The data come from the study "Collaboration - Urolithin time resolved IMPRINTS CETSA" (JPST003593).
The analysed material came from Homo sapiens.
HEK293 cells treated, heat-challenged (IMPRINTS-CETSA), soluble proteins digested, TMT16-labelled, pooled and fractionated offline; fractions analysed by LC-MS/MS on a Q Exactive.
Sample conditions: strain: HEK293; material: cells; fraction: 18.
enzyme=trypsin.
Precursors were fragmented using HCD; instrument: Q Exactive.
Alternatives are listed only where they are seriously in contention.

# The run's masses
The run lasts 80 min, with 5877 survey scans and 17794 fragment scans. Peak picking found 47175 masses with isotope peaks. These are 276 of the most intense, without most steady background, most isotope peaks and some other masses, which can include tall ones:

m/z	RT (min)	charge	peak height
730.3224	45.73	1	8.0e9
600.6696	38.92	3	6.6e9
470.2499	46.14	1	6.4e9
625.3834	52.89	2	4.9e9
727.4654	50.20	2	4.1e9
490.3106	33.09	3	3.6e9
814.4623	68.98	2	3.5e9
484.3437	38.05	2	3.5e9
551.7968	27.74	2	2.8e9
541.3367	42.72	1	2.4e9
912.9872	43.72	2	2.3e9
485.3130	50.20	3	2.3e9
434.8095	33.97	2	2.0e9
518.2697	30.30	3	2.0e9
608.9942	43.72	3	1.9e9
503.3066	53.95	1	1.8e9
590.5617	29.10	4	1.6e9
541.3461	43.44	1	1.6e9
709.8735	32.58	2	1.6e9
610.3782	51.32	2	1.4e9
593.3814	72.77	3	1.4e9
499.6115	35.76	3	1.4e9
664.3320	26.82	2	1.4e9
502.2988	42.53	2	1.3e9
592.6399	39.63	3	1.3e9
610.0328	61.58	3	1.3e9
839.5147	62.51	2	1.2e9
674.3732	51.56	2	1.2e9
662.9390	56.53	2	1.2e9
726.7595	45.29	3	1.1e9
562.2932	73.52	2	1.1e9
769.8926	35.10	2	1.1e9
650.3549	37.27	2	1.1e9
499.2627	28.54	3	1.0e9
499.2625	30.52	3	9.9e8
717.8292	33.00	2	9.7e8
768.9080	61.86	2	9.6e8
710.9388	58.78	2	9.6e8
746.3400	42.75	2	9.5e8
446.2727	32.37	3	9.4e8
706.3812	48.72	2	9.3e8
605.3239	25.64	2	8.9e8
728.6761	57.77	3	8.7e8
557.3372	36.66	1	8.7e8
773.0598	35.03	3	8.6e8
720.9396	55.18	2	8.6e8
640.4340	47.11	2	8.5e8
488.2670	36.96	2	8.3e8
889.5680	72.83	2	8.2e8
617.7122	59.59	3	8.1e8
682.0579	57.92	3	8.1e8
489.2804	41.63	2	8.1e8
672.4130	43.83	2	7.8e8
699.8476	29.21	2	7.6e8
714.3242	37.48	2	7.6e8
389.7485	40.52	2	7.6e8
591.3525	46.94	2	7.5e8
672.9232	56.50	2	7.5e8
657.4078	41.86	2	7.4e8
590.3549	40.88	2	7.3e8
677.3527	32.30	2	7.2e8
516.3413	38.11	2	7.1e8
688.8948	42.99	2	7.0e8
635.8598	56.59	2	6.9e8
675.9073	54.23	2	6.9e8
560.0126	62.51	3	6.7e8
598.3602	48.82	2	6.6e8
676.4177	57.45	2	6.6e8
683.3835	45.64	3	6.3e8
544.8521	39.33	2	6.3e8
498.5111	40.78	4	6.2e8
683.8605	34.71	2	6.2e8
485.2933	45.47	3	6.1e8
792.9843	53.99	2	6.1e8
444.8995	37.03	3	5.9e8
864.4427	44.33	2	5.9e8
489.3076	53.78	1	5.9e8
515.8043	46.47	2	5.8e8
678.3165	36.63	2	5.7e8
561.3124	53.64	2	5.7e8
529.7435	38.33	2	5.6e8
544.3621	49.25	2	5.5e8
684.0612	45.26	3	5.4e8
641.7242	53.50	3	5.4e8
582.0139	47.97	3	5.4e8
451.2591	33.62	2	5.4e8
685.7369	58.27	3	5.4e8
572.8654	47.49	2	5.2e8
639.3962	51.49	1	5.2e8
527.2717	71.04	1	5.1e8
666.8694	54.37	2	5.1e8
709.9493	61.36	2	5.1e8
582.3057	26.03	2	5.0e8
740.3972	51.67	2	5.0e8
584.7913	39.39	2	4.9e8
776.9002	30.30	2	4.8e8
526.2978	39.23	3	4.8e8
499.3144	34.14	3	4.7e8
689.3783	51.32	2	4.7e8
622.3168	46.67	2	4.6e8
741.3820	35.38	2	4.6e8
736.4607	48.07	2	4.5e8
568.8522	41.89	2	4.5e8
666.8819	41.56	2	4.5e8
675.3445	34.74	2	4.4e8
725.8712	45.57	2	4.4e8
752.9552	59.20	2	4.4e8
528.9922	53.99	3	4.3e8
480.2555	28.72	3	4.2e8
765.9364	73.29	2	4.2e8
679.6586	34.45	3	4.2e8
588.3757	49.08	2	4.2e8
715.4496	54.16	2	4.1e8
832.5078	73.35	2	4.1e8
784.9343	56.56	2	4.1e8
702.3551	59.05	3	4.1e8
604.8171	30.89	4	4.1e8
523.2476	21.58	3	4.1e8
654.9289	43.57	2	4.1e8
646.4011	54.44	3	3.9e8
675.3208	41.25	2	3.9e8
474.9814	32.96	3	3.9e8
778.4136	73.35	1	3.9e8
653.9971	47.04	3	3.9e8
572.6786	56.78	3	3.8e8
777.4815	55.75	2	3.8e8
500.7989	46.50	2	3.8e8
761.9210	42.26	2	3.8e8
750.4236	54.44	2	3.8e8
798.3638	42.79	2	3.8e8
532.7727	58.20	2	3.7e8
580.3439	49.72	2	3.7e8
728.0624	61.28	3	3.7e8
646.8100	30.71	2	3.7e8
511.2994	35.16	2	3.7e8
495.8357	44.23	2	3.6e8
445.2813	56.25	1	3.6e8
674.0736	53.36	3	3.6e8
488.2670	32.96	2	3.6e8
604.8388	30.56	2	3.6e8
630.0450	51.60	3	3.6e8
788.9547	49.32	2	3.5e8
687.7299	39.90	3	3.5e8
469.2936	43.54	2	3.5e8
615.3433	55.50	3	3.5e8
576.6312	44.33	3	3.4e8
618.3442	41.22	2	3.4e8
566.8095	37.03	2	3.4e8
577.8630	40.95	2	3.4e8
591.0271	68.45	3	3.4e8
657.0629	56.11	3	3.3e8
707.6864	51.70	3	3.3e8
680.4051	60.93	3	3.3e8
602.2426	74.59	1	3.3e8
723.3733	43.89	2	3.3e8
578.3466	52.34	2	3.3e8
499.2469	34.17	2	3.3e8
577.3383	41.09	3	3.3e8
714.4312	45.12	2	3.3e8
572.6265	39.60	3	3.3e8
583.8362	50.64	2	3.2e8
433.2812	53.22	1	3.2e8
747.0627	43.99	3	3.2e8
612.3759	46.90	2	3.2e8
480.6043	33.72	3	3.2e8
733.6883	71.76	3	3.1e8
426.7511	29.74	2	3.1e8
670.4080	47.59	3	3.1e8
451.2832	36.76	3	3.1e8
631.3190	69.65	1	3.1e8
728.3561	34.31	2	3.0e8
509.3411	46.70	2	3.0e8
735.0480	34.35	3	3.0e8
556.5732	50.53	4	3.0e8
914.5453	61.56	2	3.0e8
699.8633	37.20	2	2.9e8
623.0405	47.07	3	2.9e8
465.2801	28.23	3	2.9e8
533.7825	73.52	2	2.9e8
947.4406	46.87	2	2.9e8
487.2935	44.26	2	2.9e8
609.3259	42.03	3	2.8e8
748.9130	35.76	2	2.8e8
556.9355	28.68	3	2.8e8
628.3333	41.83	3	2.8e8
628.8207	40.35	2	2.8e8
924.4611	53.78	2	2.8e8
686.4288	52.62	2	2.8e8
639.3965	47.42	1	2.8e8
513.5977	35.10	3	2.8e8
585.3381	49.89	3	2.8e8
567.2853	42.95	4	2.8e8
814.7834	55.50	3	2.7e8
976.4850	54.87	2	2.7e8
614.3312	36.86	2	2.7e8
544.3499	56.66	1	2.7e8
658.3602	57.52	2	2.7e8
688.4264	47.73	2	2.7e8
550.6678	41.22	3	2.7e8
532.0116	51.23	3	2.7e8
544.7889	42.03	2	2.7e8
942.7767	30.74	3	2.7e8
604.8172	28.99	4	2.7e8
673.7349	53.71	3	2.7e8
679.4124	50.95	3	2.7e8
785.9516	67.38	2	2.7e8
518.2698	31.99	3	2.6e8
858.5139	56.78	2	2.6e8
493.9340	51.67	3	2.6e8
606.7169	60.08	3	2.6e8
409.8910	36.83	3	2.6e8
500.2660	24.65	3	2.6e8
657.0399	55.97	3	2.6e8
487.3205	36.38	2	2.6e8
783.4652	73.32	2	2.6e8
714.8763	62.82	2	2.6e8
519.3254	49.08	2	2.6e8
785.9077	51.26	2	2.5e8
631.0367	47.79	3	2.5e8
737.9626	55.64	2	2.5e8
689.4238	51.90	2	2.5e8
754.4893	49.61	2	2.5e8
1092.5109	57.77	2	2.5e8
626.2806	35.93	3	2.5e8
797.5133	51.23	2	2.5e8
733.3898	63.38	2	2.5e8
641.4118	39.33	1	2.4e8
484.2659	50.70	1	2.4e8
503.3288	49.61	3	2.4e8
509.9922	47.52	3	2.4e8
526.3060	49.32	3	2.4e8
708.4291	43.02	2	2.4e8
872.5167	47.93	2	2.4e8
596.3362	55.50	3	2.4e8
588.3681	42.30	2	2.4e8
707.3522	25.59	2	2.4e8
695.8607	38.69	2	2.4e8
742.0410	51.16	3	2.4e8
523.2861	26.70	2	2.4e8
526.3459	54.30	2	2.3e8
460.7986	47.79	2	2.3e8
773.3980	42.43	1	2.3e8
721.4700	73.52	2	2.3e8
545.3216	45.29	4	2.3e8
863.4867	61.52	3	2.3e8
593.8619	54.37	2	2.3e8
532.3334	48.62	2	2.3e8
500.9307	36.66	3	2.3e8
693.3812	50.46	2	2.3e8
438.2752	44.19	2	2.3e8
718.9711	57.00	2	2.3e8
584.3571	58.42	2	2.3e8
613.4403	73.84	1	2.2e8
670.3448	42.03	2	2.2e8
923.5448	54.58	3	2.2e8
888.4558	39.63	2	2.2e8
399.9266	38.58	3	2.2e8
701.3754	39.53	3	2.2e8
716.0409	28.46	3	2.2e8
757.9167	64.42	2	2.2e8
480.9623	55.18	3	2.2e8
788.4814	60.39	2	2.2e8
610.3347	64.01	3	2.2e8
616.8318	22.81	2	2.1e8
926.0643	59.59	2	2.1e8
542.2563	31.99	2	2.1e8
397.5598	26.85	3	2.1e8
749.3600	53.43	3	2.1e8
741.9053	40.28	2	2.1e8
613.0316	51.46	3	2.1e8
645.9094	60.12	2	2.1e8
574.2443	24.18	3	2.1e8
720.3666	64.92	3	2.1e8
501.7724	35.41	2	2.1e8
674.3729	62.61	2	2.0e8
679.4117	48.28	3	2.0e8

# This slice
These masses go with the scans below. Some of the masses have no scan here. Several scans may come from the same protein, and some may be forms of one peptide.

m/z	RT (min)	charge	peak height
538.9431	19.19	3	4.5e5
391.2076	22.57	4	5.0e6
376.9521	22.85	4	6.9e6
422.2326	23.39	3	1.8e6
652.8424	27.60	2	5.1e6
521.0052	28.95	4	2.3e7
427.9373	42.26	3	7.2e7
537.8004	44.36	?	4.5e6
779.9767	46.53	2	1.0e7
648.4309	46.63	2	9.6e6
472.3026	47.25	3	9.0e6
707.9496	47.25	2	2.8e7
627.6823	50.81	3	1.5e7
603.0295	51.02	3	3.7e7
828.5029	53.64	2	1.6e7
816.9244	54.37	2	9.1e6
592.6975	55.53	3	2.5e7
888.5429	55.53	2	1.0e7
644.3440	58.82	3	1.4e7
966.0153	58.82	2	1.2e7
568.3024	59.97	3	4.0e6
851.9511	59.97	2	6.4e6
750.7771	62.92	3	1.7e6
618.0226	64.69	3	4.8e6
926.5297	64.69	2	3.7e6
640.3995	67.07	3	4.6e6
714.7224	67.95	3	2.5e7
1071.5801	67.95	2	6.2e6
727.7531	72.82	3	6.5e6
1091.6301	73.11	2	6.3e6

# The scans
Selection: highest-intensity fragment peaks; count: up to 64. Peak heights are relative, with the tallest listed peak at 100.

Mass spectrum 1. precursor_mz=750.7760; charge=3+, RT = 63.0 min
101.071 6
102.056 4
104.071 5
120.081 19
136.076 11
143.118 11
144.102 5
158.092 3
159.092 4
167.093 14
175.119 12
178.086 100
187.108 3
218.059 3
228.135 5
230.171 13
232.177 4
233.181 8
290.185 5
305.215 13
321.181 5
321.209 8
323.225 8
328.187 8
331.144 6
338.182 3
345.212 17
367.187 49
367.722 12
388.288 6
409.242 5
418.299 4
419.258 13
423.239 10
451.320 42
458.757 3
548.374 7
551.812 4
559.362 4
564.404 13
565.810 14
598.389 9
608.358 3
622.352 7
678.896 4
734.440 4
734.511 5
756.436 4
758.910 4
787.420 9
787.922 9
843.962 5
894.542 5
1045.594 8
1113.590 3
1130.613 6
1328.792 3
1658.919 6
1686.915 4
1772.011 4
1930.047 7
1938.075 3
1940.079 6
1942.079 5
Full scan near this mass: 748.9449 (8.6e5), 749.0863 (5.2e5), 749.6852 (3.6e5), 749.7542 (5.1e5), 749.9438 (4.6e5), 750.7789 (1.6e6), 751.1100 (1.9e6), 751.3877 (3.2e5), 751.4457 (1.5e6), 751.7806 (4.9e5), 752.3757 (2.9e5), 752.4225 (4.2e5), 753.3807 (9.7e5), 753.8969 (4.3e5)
Assignment: (+304.21)-NPTRVEEIIC(+57.02)GLIK(+304.21)
How sure: 0.99
Other contenders: none found
From: Cytosolic 5'-nucleotidase 3A (NT5C3A, Q9H0P0)
Marked peaks: 102.056 is E immonium, 305.215 is tag ion, 331.144 is internal-IC(+57.02)G, 419.258 is b1, 451.320 is y1, 564.404 is y2, 565.810 is b7 2+, 622.352 is b8 2+, 678.896 is b9 2+, 734.511 is y4, 756.436 is b4-NH3, 758.910 is b10 2+, 787.420 is b11 2+, 787.922 is b11 2+ M+1, 843.962 is b12 2+, 894.542 is y5, 1113.590 is b7-NH3, 1130.613 is b7, 1658.919 is a12, 1686.915 is b12

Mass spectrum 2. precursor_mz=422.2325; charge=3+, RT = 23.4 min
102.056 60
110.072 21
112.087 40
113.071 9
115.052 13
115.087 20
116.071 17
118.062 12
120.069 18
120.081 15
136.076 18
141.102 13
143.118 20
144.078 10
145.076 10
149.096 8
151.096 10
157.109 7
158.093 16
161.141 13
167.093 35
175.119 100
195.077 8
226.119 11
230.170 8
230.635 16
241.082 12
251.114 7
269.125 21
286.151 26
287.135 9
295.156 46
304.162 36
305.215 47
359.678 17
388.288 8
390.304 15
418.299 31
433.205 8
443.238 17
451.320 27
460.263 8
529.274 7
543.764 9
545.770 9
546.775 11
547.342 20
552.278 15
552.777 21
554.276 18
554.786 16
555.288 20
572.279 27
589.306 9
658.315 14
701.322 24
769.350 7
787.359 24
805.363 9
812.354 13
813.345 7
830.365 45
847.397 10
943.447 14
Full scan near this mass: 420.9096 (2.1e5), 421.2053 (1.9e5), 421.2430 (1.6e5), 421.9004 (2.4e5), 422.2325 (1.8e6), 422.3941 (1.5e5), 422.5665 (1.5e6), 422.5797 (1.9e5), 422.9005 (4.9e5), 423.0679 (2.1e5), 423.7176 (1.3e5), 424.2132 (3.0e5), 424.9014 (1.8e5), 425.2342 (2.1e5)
Assignment: (+304.21)-LEEERER
How sure: 0.99
Other contenders: none found
From: Afadin (AFDN, P55196) (or a close relative)
Marked peaks: 102.056 is E immonium, 112.087 is R-NH3 immonium, 157.109 is y1-H2O, 158.093 is y1-NH3, 175.119 is y1, 230.635 is y3 2+, 286.151 is y2-H2O, 287.135 is y2-NH3, 295.156 is y4 2+, 304.162 is y2, 305.215 is tag ion, 359.678 is y5 2+, 390.304 is a1, 418.299 is b1, 443.238 is y3-NH3, 460.263 is y3, 547.342 is b2, 572.279 is y4-NH3, 589.306 is y4, 701.322 is y5-NH3, 830.365 is y6-NH3, 847.397 is y6

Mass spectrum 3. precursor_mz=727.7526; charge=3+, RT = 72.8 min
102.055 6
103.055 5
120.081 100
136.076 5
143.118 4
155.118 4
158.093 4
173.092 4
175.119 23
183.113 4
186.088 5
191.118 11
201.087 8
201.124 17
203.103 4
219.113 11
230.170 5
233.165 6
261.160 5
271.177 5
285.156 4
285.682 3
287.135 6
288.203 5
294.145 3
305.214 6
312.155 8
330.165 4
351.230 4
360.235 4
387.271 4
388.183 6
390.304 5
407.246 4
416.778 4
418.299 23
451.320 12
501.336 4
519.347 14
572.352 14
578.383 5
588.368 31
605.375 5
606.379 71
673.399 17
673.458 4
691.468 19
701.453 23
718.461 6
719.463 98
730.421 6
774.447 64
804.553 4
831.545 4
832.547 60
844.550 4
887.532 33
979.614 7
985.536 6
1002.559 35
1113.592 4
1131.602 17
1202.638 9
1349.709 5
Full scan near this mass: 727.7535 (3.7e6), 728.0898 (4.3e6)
Assignment: (+304.21)-LTSIIFAEDITTGQVLR
How sure: 0.99
Other contenders: none found
From: Nuclear pore membrane glycoprotein 210 (NUP210, Q8TEM1)
Marked peaks: 102.055 is E immonium, 120.081 is F immonium, 158.093 is y1-NH3, 173.092 is internal-AE-CO, 175.119 is y1, 183.113 is internal-SI-H2O, 186.088 is internal-GQ, 191.118 is internal-FA-CO, 201.087 is internal-AE, 201.124 is internal-SI, 203.103 is internal-TT, 219.113 is internal-FA, 233.165 is internal-IF-CO, 261.160 is internal-IF, 271.177 is y2-NH3, 285.156 is internal-GQV, 287.135 is internal-TGQ, 288.203 is y2, 305.214 is tag ion, 312.155 is internal-DIT-H2O, 330.165 is internal-DIT, 387.271 is y3, 388.183 is internal-TTGQ, 390.304 is a1, 418.299 is b1, 501.336 is b2-H2O, 519.347 is b2, 572.352 is y5, 578.383 is a3, 588.368 is b3-H2O, 606.379 is b3, 673.399 is y6, 691.468 is a4, 701.453 is b4-H2O, 719.463 is b4, 774.447 is y7, 804.553 is a5, 832.547 is b5, 887.532 is y8, 979.614 is b6, 985.536 is y9-NH3, 1002.559 is y9, 1113.592 is y10-H2O, 1131.602 is y10, 1202.638 is y11, 1349.709 is y12

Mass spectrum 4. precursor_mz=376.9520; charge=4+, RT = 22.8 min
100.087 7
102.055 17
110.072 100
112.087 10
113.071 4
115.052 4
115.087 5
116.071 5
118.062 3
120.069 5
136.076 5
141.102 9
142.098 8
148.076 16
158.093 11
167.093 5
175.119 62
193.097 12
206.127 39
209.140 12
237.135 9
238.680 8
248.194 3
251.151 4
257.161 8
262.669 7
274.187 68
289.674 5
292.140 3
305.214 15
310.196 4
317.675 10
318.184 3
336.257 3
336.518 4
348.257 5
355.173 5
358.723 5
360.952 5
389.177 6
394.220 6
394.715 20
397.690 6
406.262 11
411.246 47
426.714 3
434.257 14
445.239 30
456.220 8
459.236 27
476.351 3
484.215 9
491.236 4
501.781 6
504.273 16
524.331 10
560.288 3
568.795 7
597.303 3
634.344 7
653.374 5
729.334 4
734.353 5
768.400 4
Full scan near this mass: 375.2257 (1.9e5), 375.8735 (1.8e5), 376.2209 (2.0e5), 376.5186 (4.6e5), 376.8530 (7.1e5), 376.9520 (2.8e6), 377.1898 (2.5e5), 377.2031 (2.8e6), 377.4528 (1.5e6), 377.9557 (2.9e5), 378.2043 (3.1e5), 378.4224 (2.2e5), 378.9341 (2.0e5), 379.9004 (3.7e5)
Assignment: (+304.21)-EM(+15.99)RDELHVR
How sure: 0.99
Other contenders: none found
From: E3 UFM1-protein ligase 1 (UFL1, O94874)
Marked peaks: 102.055 is E immonium, 110.072 is H immonium, 112.087 is R-NH3 immonium, 158.093 is y1-NH3, 175.119 is y1, 206.127 is y3 2+, 209.140 is internal-HV-CO, 237.135 is internal-HV, 251.151 is internal-LH, 257.161 is y2-NH3, 262.669 is y4 2+, 274.187 is y2, 305.214 is tag ion, 318.184 is y5-H2O 2+, 360.952 is precursor-CH4SO 4+, 394.220 is y3-NH3, 406.262 is a1, 411.246 is y3, 426.714 is b4 2+, 434.257 is b1, 491.236 is b5 2+, 524.331 is y4, 653.374 is y5, 768.400 is y6

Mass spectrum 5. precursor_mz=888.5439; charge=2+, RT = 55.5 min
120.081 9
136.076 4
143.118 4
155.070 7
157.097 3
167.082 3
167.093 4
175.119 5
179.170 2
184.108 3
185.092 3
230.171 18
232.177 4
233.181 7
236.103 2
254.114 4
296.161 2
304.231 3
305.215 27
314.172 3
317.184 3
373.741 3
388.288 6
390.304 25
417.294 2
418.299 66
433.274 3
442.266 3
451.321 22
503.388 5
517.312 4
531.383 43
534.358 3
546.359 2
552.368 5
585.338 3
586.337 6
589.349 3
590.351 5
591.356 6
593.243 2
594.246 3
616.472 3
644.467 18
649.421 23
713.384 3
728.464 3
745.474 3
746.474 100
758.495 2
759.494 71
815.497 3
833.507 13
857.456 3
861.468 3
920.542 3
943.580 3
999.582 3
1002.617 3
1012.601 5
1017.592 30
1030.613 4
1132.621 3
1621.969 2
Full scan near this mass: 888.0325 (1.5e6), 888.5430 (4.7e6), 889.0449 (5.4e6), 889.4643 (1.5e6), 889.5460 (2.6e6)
Assignment: (+304.21)-LLLDPSSPPTK(+304.21)
How sure: 0.99
Other contenders: none found
From: Ragulator complex protein LAMTOR1 (LAMTOR1, Q6IAA8)
Marked peaks: 157.097 is internal-PS-CO, 167.082 is internal-PS-H2O, 185.092 is internal-PS, 296.161 is internal-PPT, 305.215 is tag ion, 390.304 is a1, 418.299 is b1, 451.321 is y1, 503.388 is a2, 531.383 is b2, 534.358 is y2-H2O, 552.368 is y2, 616.472 is a3, 644.467 is b3, 649.421 is y3, 728.464 is y4-H2O, 746.474 is y4, 759.494 is b4, 815.497 is y5-H2O, 833.507 is y5, 920.542 is y6, 943.580 is b6, 999.582 is y7-H2O, 1002.617 is a7, 1012.601 is b7-H2O, 1017.592 is y7, 1030.613 is b7, 1132.621 is y8

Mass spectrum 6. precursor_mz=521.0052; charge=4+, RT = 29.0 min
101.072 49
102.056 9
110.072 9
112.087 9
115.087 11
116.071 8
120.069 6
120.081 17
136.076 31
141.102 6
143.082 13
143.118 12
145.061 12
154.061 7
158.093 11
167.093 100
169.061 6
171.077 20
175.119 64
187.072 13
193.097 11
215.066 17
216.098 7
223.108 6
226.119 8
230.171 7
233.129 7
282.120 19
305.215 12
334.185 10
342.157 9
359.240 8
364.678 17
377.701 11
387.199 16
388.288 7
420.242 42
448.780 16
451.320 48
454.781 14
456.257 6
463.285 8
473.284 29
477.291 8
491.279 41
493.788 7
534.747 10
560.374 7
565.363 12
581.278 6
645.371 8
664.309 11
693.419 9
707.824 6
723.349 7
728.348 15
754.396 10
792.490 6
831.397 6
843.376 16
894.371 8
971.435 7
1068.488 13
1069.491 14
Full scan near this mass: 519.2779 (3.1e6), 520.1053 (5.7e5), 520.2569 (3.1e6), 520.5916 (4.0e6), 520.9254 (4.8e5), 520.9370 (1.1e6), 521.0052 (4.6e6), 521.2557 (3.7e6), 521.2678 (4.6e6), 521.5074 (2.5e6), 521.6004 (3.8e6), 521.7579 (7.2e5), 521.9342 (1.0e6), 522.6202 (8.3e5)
Assignment: (+304.21)-DSEADRFSDSH(+57.02)NALR
How sure: 0.90
Other contenders: none found
From: Nuclear pore membrane glycoprotein 210 (NUP210, Q8TEM1)
Marked peaks: 102.056 is E immonium, 110.072 is H immonium, 112.087 is R-NH3 immonium, 120.081 is F immonium, 158.093 is y1-NH3, 175.119 is y1, 305.215 is tag ion, 334.185 is y5 2+, 359.240 is y3, 377.701 is y6 2+, 420.242 is b1, 456.257 is y4-NH3, 473.284 is y4, 664.309 is b9 2+, 707.824 is b10 2+, 723.349 is y12 2+, 754.396 is y6

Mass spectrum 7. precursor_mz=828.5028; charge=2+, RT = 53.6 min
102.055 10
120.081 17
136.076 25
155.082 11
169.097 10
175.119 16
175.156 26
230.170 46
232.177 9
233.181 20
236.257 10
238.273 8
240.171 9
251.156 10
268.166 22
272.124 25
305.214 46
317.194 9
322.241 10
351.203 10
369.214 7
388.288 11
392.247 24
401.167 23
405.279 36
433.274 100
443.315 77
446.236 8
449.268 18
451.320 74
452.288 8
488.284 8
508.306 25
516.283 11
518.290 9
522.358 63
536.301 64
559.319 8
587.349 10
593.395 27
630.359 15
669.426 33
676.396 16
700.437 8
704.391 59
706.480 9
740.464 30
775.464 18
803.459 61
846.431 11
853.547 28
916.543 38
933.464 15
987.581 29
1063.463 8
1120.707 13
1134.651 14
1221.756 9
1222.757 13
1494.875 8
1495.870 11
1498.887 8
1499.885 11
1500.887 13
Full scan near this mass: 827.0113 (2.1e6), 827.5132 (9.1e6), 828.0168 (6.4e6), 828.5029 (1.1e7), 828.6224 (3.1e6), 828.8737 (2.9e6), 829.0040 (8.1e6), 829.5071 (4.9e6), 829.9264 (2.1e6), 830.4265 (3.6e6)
Assignment: (+304.21)-SGSPAVLAFAK(+304.21)
How sure: 0.99
Other contenders: none found
From: Nuclear pore membrane glycoprotein 210 (NUP210, Q8TEM1)
Marked peaks: 120.081 is F immonium, 169.097 is internal-PA, 268.166 is internal-PAV, 305.214 is tag ion, 392.247 is b1, 449.268 is b2, 451.320 is y1, 452.288 is internal-PAVLA, 508.306 is a3, 518.290 is b3-H2O, 522.358 is y2, 536.301 is b3, 669.426 is y3, 676.396 is a5, 704.391 is b5, 740.464 is y4, 775.464 is a6, 803.459 is b6, 853.547 is y5, 916.543 is b7, 987.581 is b8, 1120.707 is y8, 1134.651 is b9
Probable second peptide in the scan: (+304.21)-QPGITFIAAK(+304.21), 2+, precursor 827.51. Ions: 587.349 is b3, 593.395 is y3, 700.437 is b4, 706.480 is y4, 1221.756 is y9

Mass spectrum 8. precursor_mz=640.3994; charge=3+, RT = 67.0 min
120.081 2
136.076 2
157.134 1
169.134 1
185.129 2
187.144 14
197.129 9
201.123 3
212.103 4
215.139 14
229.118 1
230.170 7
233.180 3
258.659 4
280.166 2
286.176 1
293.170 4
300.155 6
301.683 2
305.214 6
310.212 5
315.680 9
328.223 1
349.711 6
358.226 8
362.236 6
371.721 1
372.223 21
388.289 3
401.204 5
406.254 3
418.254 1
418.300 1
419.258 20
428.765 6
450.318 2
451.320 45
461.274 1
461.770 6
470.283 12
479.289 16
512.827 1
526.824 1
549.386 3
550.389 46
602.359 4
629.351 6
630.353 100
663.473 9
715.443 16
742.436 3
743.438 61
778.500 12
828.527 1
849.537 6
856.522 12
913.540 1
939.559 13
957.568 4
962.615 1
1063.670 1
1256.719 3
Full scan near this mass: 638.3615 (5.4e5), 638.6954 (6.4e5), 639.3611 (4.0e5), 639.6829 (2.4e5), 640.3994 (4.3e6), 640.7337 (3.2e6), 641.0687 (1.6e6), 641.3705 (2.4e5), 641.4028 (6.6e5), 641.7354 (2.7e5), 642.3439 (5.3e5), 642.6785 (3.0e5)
Assignment: (+304.21)-GGPNIITLADIVK(+304.21)
How sure: 0.99
Other contenders: none found
From: Casein kinase II subunit alpha (CSNK2A1, P68400) (or a close relative)
Marked peaks: 157.134 is internal-LA-CO, 185.129 is internal-LA, 187.144 is internal-IT-CO, 197.129 is internal-IT-H2O, 201.123 is internal-DI-CO, 212.103 is internal-PN, 215.139 is internal-IT, 229.118 is internal-DI, 286.176 is internal-TLA, 300.155 is internal-LAD, 305.214 is tag ion, 310.212 is internal-IIT-H2O, 328.223 is internal-IIT, 362.236 is b1, 401.204 is internal-TLAD, 419.258 is b2, 451.320 is y1, 550.389 is y2, 602.359 is a4, 630.353 is b4, 663.473 is y3, 715.443 is a5, 743.438 is b5, 778.500 is y4, 828.527 is a6, 849.537 is y5, 856.522 is b6, 939.559 is b7-H2O, 957.568 is b7, 962.615 is y6, 1063.670 is y7, 1256.719 is b10

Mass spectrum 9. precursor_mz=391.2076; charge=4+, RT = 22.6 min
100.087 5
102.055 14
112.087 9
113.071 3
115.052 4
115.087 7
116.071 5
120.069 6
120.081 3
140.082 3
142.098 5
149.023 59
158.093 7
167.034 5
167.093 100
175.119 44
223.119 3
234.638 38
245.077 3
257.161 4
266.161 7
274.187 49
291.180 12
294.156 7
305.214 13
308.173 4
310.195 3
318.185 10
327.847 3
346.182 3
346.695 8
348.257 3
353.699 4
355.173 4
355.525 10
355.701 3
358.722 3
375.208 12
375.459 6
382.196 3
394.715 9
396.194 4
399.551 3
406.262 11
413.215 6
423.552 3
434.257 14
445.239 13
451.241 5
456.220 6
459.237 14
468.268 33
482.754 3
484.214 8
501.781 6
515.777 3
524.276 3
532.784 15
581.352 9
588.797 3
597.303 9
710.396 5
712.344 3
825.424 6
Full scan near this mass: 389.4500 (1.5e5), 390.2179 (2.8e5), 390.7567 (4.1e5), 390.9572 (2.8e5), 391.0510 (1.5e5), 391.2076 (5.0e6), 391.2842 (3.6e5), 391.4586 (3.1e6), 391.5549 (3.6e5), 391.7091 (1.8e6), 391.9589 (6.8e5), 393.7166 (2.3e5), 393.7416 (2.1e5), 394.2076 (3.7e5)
Against scan 4, the neutral mass is about 57.02 Da heavier. The peaks in common include scan 4's b1, y1 and y2. Moved by the same mass, divided by the ion's charge: scan 4's y3 to 468.268, y3 2+ to 234.638, y4 to 581.352, y4 2+ to 291.180, y5 to 710.396.
Assignment: (+304.21)-EM(+15.99)RDELH(+57.02)VR
How sure: 0.90
Other contenders: none found
From: E3 UFM1-protein ligase 1 (UFL1, O94874)
Marked peaks: 102.055 is E immonium, 112.087 is R-NH3 immonium, 158.093 is y1-NH3, 175.119 is y1, 234.638 is y3 2+, 257.161 is y2-NH3, 274.187 is y2, 291.180 is y4 2+, 305.214 is tag ion, 327.847 is y7 3+, 346.695 is y5-H2O 2+, 355.701 is y5 2+, 375.208 is precursor-CH4SO 4+, 375.459 is precursor-CH4SO 4+ M+1, 406.262 is a1, 413.215 is y6 2+, 434.257 is b1, 451.241 is y3-NH3, 468.268 is y3, 482.754 is y7-NH3 2+, 581.352 is y4, 710.396 is y5, 825.424 is y6

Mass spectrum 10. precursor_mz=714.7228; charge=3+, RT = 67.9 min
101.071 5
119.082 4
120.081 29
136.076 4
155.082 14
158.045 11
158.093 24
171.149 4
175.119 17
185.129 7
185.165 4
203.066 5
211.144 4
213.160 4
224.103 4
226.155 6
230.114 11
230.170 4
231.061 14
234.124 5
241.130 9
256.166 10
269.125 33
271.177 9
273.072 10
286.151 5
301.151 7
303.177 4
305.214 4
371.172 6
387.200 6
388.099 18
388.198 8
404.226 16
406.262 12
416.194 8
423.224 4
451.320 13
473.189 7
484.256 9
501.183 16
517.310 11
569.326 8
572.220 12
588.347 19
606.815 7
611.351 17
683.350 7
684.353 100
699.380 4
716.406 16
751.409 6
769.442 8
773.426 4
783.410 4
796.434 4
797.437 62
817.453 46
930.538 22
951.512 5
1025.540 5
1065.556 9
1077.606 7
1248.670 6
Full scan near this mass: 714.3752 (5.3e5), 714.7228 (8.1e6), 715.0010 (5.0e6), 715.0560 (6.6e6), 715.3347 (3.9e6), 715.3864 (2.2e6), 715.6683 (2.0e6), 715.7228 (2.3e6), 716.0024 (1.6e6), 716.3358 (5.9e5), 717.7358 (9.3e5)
Assignment: (+304.21)-TYDLPGNFLTQALTQR
How sure: 0.99
Other contenders: none found
From: E3 UFM1-protein ligase 1 (UFL1, O94874)
Marked peaks: 101.071 is Q immonium, 120.081 is F immonium, 136.076 is Y immonium, 155.082 is internal-PG, 158.093 is y1-NH3, 175.119 is y1, 185.129 is internal-AL, 211.144 is internal-LP, 230.114 is internal-TQ, 269.125 is internal-PGN, 286.151 is y2-NH3, 301.151 is internal-TQA, 303.177 is y2, 305.214 is tag ion, 387.200 is y3-NH3, 404.226 is y3, 406.262 is b1, 416.194 is internal-PGNF, 517.310 is y4, 569.326 is b2, 588.347 is y5, 684.353 is b3, 699.380 is y6-NH3, 716.406 is y6, 769.442 is a4, 797.437 is b4, 817.453 is y7, 930.538 is y8, 951.512 is b6, 1065.556 is b7, 1077.606 is y9, 1248.670 is y11

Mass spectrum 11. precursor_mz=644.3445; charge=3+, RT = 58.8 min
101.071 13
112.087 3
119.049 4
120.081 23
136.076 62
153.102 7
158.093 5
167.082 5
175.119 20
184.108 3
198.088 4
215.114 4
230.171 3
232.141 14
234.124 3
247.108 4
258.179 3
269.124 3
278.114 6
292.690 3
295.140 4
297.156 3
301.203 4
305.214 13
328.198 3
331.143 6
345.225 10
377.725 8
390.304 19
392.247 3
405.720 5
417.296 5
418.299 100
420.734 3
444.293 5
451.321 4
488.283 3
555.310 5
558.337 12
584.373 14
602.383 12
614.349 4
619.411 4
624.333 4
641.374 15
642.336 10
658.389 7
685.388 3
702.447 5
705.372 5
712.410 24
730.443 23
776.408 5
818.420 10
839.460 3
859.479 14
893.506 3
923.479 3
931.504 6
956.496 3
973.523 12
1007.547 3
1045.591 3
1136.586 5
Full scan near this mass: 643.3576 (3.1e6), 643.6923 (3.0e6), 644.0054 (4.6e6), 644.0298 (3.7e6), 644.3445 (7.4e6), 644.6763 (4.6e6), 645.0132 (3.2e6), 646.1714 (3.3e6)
Assignment: (+304.21)-LPSQYNFAM(+15.99)NVLGR via the M+1 peak
How sure: 0.99
Other contenders: none found
From: Nuclear pore membrane glycoprotein 210 (NUP210, Q8TEM1)
Marked peaks: 101.071 is Q immonium, 112.087 is R-NH3 immonium, 120.081 is F immonium, 136.076 is Y immonium, 158.093 is y1-NH3, 175.119 is y1, 215.114 is y2-NH3, 232.141 is y2, 278.114 is internal-YN, 305.214 is tag ion, 328.198 is y3-NH3, 345.225 is y3, 390.304 is a1, 418.299 is b1, 444.293 is y4, 558.337 is y5, 584.373 is b3-H2O, 602.383 is b3, 641.374 is y6-CH4SO, 702.447 is a4, 705.372 is y6, 712.410 is y7-CH4SO, 730.443 is b4, 776.408 is y7, 859.479 is y8-CH4SO, 893.506 is b5, 923.479 is y8, 973.523 is y9-CH4SO, 1007.547 is b6, 1136.586 is y10-CH4SO

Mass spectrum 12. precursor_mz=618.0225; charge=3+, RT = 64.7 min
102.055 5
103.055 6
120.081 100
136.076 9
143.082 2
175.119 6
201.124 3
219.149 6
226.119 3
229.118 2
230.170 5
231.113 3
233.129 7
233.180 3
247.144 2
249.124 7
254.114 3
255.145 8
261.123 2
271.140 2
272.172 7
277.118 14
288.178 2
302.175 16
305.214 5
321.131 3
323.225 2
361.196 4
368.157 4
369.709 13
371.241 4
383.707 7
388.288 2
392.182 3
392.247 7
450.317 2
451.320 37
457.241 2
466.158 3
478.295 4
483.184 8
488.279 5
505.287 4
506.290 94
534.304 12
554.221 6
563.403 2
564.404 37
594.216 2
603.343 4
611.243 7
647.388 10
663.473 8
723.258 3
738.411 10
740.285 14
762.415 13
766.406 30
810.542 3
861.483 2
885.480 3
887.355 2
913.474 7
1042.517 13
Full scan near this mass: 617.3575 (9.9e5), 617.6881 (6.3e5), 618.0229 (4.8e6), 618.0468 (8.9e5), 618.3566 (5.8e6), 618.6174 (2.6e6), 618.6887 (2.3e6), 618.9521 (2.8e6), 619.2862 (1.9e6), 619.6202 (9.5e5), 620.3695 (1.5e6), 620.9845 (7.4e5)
Assignment: (+304.21)-SNPYFEFVLK(+304.21)
How sure: 0.99
Other contenders: none found
From: Nuclear pore complex protein Nup133 (NUP133, Q8WUM0)
Marked peaks: 102.055 is E immonium, 120.081 is F immonium, 136.076 is Y immonium, 219.149 is internal-FV-CO, 233.129 is internal-PY-CO, 247.144 is internal-FV, 249.124 is internal-FE-CO, 261.123 is internal-PY, 277.118 is internal-FE, 305.214 is tag ion, 392.247 is b1, 451.320 is y1, 478.295 is a2, 488.279 is b2-H2O, 506.290 is b2, 564.404 is y2, 603.343 is b3, 663.473 is y3, 738.411 is a4, 766.406 is b4, 810.542 is y4, 885.480 is a5, 913.474 is b5, 1042.517 is b6

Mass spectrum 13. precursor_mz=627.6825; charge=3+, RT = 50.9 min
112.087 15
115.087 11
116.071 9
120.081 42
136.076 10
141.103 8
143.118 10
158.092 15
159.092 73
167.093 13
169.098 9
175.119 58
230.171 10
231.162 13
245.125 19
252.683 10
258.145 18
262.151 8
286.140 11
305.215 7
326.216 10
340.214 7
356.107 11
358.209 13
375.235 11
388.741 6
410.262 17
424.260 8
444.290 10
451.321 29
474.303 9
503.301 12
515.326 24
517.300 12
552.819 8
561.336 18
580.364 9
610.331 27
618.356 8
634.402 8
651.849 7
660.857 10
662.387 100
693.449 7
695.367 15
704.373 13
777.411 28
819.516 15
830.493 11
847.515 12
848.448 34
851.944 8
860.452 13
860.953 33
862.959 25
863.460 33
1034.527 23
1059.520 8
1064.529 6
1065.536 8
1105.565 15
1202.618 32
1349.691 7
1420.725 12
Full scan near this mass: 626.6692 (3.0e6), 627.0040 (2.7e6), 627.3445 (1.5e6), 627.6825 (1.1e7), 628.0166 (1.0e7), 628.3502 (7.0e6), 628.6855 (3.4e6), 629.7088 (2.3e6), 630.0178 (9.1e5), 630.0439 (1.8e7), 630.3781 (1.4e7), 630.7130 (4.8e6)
Assignment: (+304.21)-RAFPAWADTSVLSR
How sure: 0.99
Other contenders: none found
From: Methylmalonate-semialdehyde/malonate-semialdehyde dehydrogenase [acylating], mitochondrial (ALDH6A1, Q02252)
Marked peaks: 112.087 is R-NH3 immonium, 120.081 is F immonium, 141.103 is internal-PA-CO, 158.092 is y1-NH3, 159.092 is W immonium, 169.098 is internal-PA, 175.119 is y1, 231.162 is b1 2+, 245.125 is y2-NH3, 262.151 is y2, 305.215 is tag ion, 340.214 is b3 2+, 358.209 is y3-NH3, 375.235 is y3, 388.741 is b4 2+, 424.260 is b5 2+, 474.303 is y4, 515.326 is b2-NH3, 517.300 is b6 2+, 552.819 is b7 2+, 561.336 is y5, 610.331 is b8 2+, 651.849 is b9-H2O 2+, 660.857 is b9 2+, 662.387 is y6, 695.367 is b10-H2O 2+, 704.373 is b10 2+, 777.411 is y7, 819.516 is a5, 830.493 is b5-NH3, 847.515 is b5, 848.448 is y8, 1034.527 is y9, 1105.565 is y10, 1202.618 is y11, 1349.691 is y12, 1420.725 is y13

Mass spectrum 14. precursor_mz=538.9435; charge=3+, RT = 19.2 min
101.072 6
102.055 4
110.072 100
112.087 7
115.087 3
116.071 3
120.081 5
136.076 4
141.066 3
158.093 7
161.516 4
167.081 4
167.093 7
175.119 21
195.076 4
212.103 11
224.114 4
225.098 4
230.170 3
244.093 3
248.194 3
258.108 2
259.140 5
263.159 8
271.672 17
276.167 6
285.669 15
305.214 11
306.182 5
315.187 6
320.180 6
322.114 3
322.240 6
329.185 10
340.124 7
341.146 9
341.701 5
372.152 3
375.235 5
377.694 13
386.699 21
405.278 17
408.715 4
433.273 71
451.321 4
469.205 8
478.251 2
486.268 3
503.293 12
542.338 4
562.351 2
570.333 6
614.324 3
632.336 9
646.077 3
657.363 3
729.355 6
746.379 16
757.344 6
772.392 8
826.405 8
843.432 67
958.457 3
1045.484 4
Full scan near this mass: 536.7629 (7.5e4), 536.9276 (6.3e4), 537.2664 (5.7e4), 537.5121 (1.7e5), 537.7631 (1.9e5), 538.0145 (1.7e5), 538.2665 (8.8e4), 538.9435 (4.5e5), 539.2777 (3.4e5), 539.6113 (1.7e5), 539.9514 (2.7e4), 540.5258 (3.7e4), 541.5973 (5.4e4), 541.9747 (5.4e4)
Assignment: (+304.21)-QHSDPNEQVTR
How sure: 0.99
Other contenders: none found
From: Transcription factor AP-2-alpha (TFAP2A, P05549)
Marked peaks: 101.072 is Q immonium, 102.055 is E immonium, 110.072 is H immonium, 112.087 is R-NH3 immonium, 158.093 is y1-NH3, 175.119 is y1, 212.103 is internal-PN, 225.098 is internal-HS, 244.093 is internal-NE, 258.108 is internal-EQ, 259.140 is y2-NH3, 276.167 is y2, 285.669 is b2 2+, 305.214 is tag ion, 320.180 is b3-H2O 2+, 322.114 is internal-HSD-H2O, 329.185 is b3 2+, 340.124 is internal-HSD, 341.146 is internal-PNE, 372.152 is internal-NEQ, 375.235 is y3, 377.694 is b4-H2O 2+, 386.699 is b4 2+, 405.278 is a1, 433.273 is b1, 469.205 is internal-PNEQ, 486.268 is y4-NH3, 503.293 is y4, 542.338 is a2, 570.333 is b2, 614.324 is y5-H2O, 632.336 is y5, 657.363 is b3, 729.355 is y6-NH3, 746.379 is y6, 772.392 is b4, 826.405 is y7-NH3, 843.432 is y7, 958.457 is y8, 1045.484 is y9

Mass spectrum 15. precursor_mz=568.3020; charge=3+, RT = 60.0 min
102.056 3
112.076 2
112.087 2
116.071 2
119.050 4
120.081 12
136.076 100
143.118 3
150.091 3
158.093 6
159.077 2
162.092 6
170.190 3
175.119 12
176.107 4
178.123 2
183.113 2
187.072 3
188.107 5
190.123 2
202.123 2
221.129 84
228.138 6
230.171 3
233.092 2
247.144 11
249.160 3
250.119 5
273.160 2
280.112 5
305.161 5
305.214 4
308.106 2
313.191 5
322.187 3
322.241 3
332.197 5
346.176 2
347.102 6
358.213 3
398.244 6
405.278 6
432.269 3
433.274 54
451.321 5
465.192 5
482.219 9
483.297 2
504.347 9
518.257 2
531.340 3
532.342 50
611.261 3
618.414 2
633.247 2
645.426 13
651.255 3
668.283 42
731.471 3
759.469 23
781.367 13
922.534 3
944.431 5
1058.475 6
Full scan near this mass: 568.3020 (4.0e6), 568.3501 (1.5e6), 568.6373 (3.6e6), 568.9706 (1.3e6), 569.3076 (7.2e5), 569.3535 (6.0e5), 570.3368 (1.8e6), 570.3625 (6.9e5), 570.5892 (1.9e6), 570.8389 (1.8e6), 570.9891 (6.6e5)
Assignment: (+304.21)-QVLNYLGEC(+57.02)FR
How sure: 0.99
Other contenders: none found
From: DNA-directed RNA polymerase I subunit RPA2 (POLR1B, Q9H9Y6)
Marked peaks: 102.056 is E immonium, 112.087 is R-NH3 immonium, 120.081 is F immonium, 136.076 is Y immonium, 158.093 is y1-NH3, 159.077 is internal-GE-CO, 175.119 is y1, 187.072 is internal-GE, 280.112 is internal-C(+57.02)F-CO, 305.161 is y2-NH3, 305.214 is tag ion, 308.106 is internal-C(+57.02)F, 322.187 is y2, 347.102 is internal-GEC(+57.02), 405.278 is a1, 433.274 is b1, 465.192 is y3-NH3, 482.219 is y3, 504.347 is a2, 532.342 is b2, 611.261 is y4, 645.426 is b3, 651.255 is y5-NH3, 668.283 is y5, 731.471 is a4, 759.469 is b4, 781.367 is y6, 922.534 is b5, 944.431 is y7, 1058.475 is y8

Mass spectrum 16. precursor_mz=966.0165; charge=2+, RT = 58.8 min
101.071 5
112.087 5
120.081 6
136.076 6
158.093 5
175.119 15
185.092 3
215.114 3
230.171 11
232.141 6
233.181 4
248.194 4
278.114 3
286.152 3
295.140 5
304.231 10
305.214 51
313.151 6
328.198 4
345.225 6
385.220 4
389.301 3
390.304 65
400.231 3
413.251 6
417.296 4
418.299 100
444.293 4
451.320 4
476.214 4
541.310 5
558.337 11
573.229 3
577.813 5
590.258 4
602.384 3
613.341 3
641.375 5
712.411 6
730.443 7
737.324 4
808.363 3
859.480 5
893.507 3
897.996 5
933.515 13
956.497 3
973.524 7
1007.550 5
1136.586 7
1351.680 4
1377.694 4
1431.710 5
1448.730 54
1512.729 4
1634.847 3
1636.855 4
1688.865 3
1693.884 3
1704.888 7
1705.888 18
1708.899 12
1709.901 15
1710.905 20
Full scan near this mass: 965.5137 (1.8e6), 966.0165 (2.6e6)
Assignment: (+304.21)-LPSQYNFAM(+15.99)NVLGR via the M+1 peak
How sure: 0.99
Other contenders: none found
From: Nuclear pore membrane glycoprotein 210 (NUP210, Q8TEM1)
Marked peaks: 101.071 is Q immonium, 112.087 is R-NH3 immonium, 120.081 is F immonium, 136.076 is Y immonium, 158.093 is y1-NH3, 175.119 is y1, 185.092 is internal-PS, 215.114 is y2-NH3, 232.141 is y2, 278.114 is internal-YN, 295.140 is internal-PSQ-H2O, 305.214 is tag ion, 313.151 is internal-PSQ, 328.198 is y3-NH3, 345.225 is y3, 390.304 is a1, 418.299 is b1, 444.293 is y4, 476.214 is internal-PSQY, 541.310 is y5-NH3, 558.337 is y5, 590.258 is internal-PSQYN, 602.384 is b3, 641.375 is y6-CH4SO, 712.411 is y7-CH4SO, 730.443 is b4, 737.324 is internal-PSQYNF, 859.480 is y8-CH4SO, 893.507 is b5, 933.515 is precursor-CH4SO 2+, 973.524 is y9-CH4SO, 1007.550 is b6, 1136.586 is y10-CH4SO, 1351.680 is y12-CH4SO, 1448.730 is y13-CH4SO, 1512.729 is y13

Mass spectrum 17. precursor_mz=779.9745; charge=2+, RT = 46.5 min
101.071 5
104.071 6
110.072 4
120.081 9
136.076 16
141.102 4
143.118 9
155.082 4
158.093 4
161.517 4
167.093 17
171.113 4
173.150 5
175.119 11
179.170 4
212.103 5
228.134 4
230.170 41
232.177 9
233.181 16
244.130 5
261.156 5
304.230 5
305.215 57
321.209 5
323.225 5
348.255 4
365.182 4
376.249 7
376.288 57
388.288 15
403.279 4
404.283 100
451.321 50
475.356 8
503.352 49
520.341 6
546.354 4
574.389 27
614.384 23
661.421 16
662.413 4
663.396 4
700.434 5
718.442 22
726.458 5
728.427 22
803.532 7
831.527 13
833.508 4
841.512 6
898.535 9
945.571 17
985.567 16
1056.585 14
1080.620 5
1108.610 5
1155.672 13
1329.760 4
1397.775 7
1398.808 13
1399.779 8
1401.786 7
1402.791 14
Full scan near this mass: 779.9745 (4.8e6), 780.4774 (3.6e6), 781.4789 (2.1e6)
Assignment: (+304.21)-VVASGLNYK(+304.21)
How sure: 0.99
Other contenders: none found
From: NBAS subunit of NRZ tethering complex (NBAS, A2RRP1)
Marked peaks: 136.076 is Y immonium, 143.118 is internal-VA-CO, 171.113 is internal-VA, 228.134 is internal-LN, 305.215 is tag ion, 376.288 is a1, 404.283 is b1, 451.321 is y1, 475.356 is a2, 503.352 is b2, 574.389 is b3, 614.384 is y2, 661.421 is b4, 700.434 is b5-H2O, 718.442 is b5, 728.427 is y3, 803.532 is a6, 831.527 is b6, 841.512 is y4, 898.535 is y5, 945.571 is b7, 985.567 is y6, 1155.672 is y8

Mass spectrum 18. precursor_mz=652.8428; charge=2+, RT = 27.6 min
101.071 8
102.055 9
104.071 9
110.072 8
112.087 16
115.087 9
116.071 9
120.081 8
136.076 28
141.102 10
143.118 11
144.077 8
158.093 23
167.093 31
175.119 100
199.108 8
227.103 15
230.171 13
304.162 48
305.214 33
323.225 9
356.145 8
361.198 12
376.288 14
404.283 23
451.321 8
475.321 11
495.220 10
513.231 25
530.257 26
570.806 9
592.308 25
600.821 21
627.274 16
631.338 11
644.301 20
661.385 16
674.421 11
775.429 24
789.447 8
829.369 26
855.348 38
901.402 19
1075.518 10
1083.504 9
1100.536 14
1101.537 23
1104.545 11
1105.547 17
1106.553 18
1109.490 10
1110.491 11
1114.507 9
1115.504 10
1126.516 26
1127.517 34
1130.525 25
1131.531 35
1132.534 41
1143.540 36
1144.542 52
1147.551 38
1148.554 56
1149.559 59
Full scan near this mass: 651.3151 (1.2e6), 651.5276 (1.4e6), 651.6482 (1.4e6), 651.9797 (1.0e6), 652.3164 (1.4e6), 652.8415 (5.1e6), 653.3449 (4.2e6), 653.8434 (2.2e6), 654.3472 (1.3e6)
Assignment: (+304.21)-VAGENPEER
How sure: 0.99
Other contenders: none found
From: NBAS subunit of NRZ tethering complex (NBAS, A2RRP1)
Marked peaks: 102.055 is E immonium, 112.087 is R-NH3 immonium, 158.093 is y1-NH3, 175.119 is y1, 304.162 is y2, 305.214 is tag ion, 356.145 is internal-PEE, 376.288 is a1, 404.283 is b1, 475.321 is b2, 513.231 is y4-NH3, 530.257 is y4, 627.274 is y5-NH3, 644.301 is y5, 661.385 is b4, 775.429 is b5, 901.402 is y8

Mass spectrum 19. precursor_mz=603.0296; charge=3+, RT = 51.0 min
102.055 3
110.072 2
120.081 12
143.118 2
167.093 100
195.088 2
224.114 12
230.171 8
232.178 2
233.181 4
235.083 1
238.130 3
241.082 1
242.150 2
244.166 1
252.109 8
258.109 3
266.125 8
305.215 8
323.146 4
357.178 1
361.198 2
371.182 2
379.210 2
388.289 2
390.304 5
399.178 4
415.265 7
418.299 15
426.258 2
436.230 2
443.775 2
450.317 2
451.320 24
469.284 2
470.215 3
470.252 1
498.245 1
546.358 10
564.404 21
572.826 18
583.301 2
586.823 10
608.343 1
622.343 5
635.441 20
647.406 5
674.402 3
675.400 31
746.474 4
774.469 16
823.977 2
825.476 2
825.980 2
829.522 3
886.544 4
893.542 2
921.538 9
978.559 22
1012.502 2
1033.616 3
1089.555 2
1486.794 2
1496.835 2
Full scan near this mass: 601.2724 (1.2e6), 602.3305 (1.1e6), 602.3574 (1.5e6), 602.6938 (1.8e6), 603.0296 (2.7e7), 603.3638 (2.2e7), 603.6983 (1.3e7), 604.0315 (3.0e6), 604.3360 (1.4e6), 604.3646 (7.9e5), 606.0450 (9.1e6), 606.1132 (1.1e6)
Assignment: (+304.21)-LQEVFGH(+57.02)AIK(+304.21)
How sure: 0.90
Other contenders: none found
From: Arginine--tRNA ligase, cytoplasmic (RARS1, P54136)
Marked peaks: 102.055 is E immonium, 110.072 is H immonium, 120.081 is F immonium, 224.114 is internal-GH(+57.02)-CO, 238.130 is internal-H(+57.02)A-CO, 252.109 is internal-GH(+57.02), 258.109 is internal-QE, 266.125 is internal-H(+57.02)A, 305.215 is tag ion, 323.146 is internal-GH(+57.02)A, 357.178 is internal-QEV, 379.210 is internal-H(+57.02)AI, 390.304 is a1, 399.178 is internal-FGH(+57.02), 415.265 is y4 2+, 418.299 is b1, 436.230 is internal-GH(+57.02)AI, 443.775 is y5 2+, 451.320 is y1, 470.215 is internal-FGH(+57.02)A, 498.245 is internal-VFGH(+57.02), 546.358 is b2, 564.404 is y2, 586.823 is b7 2+, 622.343 is b8 2+, 635.441 is y3, 647.406 is a3, 675.400 is b3, 746.474 is a4, 774.469 is b4, 829.522 is y4, 886.544 is y5, 893.542 is a5, 921.538 is b5, 978.559 is b6, 1033.616 is y6

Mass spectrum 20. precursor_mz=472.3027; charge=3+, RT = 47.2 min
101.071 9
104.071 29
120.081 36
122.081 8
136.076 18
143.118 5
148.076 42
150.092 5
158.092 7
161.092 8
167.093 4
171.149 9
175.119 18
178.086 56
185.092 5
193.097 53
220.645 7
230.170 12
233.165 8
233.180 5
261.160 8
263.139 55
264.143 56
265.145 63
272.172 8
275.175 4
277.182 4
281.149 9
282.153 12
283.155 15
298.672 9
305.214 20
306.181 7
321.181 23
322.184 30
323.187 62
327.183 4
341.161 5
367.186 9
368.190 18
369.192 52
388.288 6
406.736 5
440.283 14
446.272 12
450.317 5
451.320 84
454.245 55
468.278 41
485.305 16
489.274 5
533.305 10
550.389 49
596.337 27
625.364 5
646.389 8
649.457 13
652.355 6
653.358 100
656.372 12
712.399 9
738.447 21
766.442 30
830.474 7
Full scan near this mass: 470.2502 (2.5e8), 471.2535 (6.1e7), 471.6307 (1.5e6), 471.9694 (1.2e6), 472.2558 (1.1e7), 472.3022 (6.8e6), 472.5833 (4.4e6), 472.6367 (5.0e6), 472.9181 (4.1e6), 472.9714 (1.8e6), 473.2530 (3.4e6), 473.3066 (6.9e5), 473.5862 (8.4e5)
Assignment: (+304.21)-YQGLVVK(+304.21)
How sure: 0.99
Other contenders: none found
From: E3 UFM1-protein ligase 1 (UFL1, O94874) (or a close relative)
Marked peaks: 101.071 is Q immonium, 136.076 is Y immonium, 305.214 is tag ion, 440.283 is a1, 451.320 is y1, 468.278 is b1, 550.389 is y2, 596.337 is b2, 625.364 is a3, 649.457 is y3, 653.358 is b3, 738.447 is a4, 766.442 is b4

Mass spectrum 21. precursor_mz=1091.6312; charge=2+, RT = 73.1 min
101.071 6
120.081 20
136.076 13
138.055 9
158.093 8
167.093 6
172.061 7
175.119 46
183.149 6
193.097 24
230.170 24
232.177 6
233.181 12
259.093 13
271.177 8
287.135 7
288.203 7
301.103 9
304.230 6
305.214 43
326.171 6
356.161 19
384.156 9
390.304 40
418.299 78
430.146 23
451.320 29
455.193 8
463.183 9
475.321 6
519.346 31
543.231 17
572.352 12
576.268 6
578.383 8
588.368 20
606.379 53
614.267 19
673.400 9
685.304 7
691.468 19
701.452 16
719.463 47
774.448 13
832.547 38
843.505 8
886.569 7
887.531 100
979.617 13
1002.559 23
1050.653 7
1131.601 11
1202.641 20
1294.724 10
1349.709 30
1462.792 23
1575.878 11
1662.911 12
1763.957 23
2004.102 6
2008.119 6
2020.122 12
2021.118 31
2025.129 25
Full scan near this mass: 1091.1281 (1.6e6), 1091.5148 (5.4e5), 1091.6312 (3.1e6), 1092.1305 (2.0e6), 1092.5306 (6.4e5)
Assignment: (+304.21)-LTSIIFAEDITTGQVLR via the M+1 peak
How sure: 0.99
Other contenders: none found
From: Nuclear pore membrane glycoprotein 210 (NUP210, Q8TEM1)
Marked peaks: 101.071 is Q immonium, 120.081 is F immonium, 158.093 is y1-NH3, 175.119 is y1, 271.177 is y2-NH3, 287.135 is internal-TGQ, 288.203 is y2, 305.214 is tag ion, 390.304 is a1, 418.299 is b1, 463.183 is internal-FAED, 519.346 is b2, 572.352 is y5, 578.383 is a3, 588.368 is b3-H2O, 606.379 is b3, 673.400 is y6, 691.468 is a4, 701.452 is b4-H2O, 719.463 is b4, 774.448 is y7, 832.547 is b5, 887.531 is y8, 979.617 is b6, 1002.559 is y9, 1050.653 is b7, 1131.601 is y10, 1202.641 is y11, 1294.724 is b9, 1349.709 is y12, 1462.792 is y13, 1575.878 is y14, 1662.911 is y15, 1763.957 is y16

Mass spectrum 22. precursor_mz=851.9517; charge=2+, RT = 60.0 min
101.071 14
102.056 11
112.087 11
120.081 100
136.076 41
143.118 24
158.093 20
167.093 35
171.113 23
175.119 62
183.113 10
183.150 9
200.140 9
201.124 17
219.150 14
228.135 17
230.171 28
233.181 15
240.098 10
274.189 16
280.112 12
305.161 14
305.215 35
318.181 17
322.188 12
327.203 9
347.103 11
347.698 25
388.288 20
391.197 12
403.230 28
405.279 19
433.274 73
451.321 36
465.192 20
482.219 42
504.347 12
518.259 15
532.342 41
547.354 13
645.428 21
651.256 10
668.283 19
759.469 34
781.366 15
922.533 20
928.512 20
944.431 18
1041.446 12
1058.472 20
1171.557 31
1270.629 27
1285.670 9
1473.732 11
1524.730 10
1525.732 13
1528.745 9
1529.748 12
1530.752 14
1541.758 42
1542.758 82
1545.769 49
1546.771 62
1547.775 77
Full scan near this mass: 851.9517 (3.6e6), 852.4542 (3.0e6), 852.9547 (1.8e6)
The same neutral mass as scan 15, at another charge and at about the same time. Recurring here: that scan's b5, y1, y2, y3, y5, y6, y7 and y8.
Assignment: (+304.21)-QVLNYLGEC(+57.02)FR
How sure: 0.99
Other contenders: none found
From: DNA-directed RNA polymerase I subunit RPA2 (POLR1B, Q9H9Y6)
Marked peaks: 101.071 is Q immonium, 102.056 is E immonium, 112.087 is R-NH3 immonium, 120.081 is F immonium, 136.076 is Y immonium, 143.118 is internal-LG-CO, 158.093 is y1-NH3, 171.113 is internal-LG, 175.119 is y1, 200.140 is internal-LN-CO, 228.135 is internal-LN, 305.161 is y2-NH3, 305.215 is tag ion, 322.188 is y2, 327.203 is internal-VLN, 347.103 is internal-GEC(+57.02), 391.197 is internal-LNY, 405.279 is a1, 433.274 is b1, 465.192 is y3-NH3, 482.219 is y3, 504.347 is a2, 532.342 is b2, 645.428 is b3, 651.256 is y5-NH3, 668.283 is y5, 759.469 is b4, 781.366 is y6, 922.533 is b5, 944.431 is y7, 1041.446 is y8-NH3, 1058.472 is y8, 1171.557 is y9, 1270.629 is y10

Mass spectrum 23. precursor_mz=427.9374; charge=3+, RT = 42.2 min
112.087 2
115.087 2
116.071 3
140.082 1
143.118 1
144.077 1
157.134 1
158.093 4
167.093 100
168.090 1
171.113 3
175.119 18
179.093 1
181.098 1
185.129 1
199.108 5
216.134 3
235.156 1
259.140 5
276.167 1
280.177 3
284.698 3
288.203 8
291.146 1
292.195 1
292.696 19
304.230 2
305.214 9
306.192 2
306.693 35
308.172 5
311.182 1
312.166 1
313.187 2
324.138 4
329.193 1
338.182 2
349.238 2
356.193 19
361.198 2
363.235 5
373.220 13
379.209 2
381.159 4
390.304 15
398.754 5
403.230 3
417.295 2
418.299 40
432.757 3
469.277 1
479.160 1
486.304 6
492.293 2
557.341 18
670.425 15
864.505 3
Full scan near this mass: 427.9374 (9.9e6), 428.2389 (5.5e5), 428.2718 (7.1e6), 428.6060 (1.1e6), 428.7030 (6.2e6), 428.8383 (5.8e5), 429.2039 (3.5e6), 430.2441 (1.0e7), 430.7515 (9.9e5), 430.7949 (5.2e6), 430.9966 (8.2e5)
Assignment: (+304.21)-LH(+57.02)LAIPTR
How sure: 0.90
Other contenders: none found
From: GTP-binding protein 4 (GTPBP4, Q9BZE4)
Marked peaks: 112.087 is R-NH3 immonium, 157.134 is internal-LA-CO, 158.093 is y1-NH3, 171.113 is internal-PT-CO, 175.119 is y1, 181.098 is internal-PT-H2O, 185.129 is internal-LA, 199.108 is internal-PT, 259.140 is y2-NH3, 276.167 is y2, 280.177 is internal-H(+57.02)L-CO, 305.214 is tag ion, 306.693 is b2 2+, 308.172 is internal-H(+57.02)L, 356.193 is y3-NH3, 363.235 is b3 2+, 373.220 is y3, 379.209 is internal-H(+57.02)LA, 390.304 is a1, 398.754 is b4 2+, 418.299 is b1, 432.757 is y7 2+, 469.277 is y4-NH3, 486.304 is y4, 492.293 is internal-H(+57.02)LAI, 557.341 is y5, 670.425 is y6, 864.505 is y7

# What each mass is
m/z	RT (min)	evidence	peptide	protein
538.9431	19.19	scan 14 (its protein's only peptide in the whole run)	(+304.21)-QHSDPNEQVTR	TFAP2A (rests on one peptide)
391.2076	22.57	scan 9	(+304.21)-EM(+15.99)RDELH(+57.02)VR	UFL1
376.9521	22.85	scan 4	(+304.21)-EM(+15.99)RDELHVR	UFL1
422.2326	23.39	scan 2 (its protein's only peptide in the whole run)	(+304.21)-LEEERER	AFDN (or a close relative) (rests on one peptide)
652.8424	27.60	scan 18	(+304.21)-VAGENPEER	NBAS
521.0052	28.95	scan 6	(+304.21)-DSEADRFSDSH(+57.02)NALR	NUP210
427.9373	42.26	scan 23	(+304.21)-LH(+57.02)LAIPTR	GTPBP4
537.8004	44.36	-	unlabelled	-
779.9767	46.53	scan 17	(+304.21)-VVASGLNYK(+304.21)	NBAS
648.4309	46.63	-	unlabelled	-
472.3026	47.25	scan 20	(+304.21)-YQGLVVK(+304.21)	UFL1 (or a close relative)
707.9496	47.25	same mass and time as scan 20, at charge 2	(+304.21)-YQGLVVK(+304.21)	UFL1 (or a close relative)
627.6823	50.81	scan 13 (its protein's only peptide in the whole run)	(+304.21)-RAFPAWADTSVLSR	ALDH6A1 (rests on one peptide)
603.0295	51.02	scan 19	(+304.21)-LQEVFGH(+57.02)AIK(+304.21)	RARS1
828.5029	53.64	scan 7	(+304.21)-SGSPAVLAFAK(+304.21)	NUP210
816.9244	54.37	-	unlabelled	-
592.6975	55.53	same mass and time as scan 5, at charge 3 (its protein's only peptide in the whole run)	(+304.21)-LLLDPSSPPTK(+304.21)	LAMTOR1 (rests on one peptide)
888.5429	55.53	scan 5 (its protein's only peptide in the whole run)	(+304.21)-LLLDPSSPPTK(+304.21)	LAMTOR1 (rests on one peptide)
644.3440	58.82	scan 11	(+304.21)-LPSQYNFAM(+15.99)NVLGR via the M+1 peak	NUP210
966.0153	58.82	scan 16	(+304.21)-LPSQYNFAM(+15.99)NVLGR via the M+1 peak	NUP210
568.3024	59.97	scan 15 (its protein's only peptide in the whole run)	(+304.21)-QVLNYLGEC(+57.02)FR	POLR1B (rests on one peptide)
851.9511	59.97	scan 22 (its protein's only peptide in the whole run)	(+304.21)-QVLNYLGEC(+57.02)FR	POLR1B (rests on one peptide)
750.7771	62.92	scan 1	(+304.21)-NPTRVEEIIC(+57.02)GLIK(+304.21)	NT5C3A
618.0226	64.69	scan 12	(+304.21)-SNPYFEFVLK(+304.21)	NUP133
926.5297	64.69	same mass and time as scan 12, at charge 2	(+304.21)-SNPYFEFVLK(+304.21)	NUP133
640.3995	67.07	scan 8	(+304.21)-GGPNIITLADIVK(+304.21)	CSNK2A1 (or a close relative)
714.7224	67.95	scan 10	(+304.21)-TYDLPGNFLTQALTQR	UFL1
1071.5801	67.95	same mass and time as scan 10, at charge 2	(+304.21)-TYDLPGNFLTQALTQR	UFL1
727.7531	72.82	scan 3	(+304.21)-LTSIIFAEDITTGQVLR	NUP210
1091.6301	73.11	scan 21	(+304.21)-LTSIIFAEDITTGQVLR via the M+1 peak	NUP210

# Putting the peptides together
- Scans 3, 6, 7, 11, 16 and 21: 4 peptides of Nuclear pore membrane glycoprotein 210 (NUP210, Q8TEM1). These scans cover residues 92-108, 164-178, 1233-1246 and 1725-1735 of its 1887 residues.
- Scans 4, 9, 10 and 20: 3 peptides of E3 UFM1-protein ligase 1 (UFL1, O94874). These scans cover residues 65-73, 145-160 and 731-737 of its 794 residues. 1 of the peptides could also come from a close relative.
- Scans 17 and 18: 2 peptides of NBAS subunit of NRZ tethering complex (NBAS, A2RRP1). These scans cover residues 1271-1279 and 1793-1801 of its 2371 residues.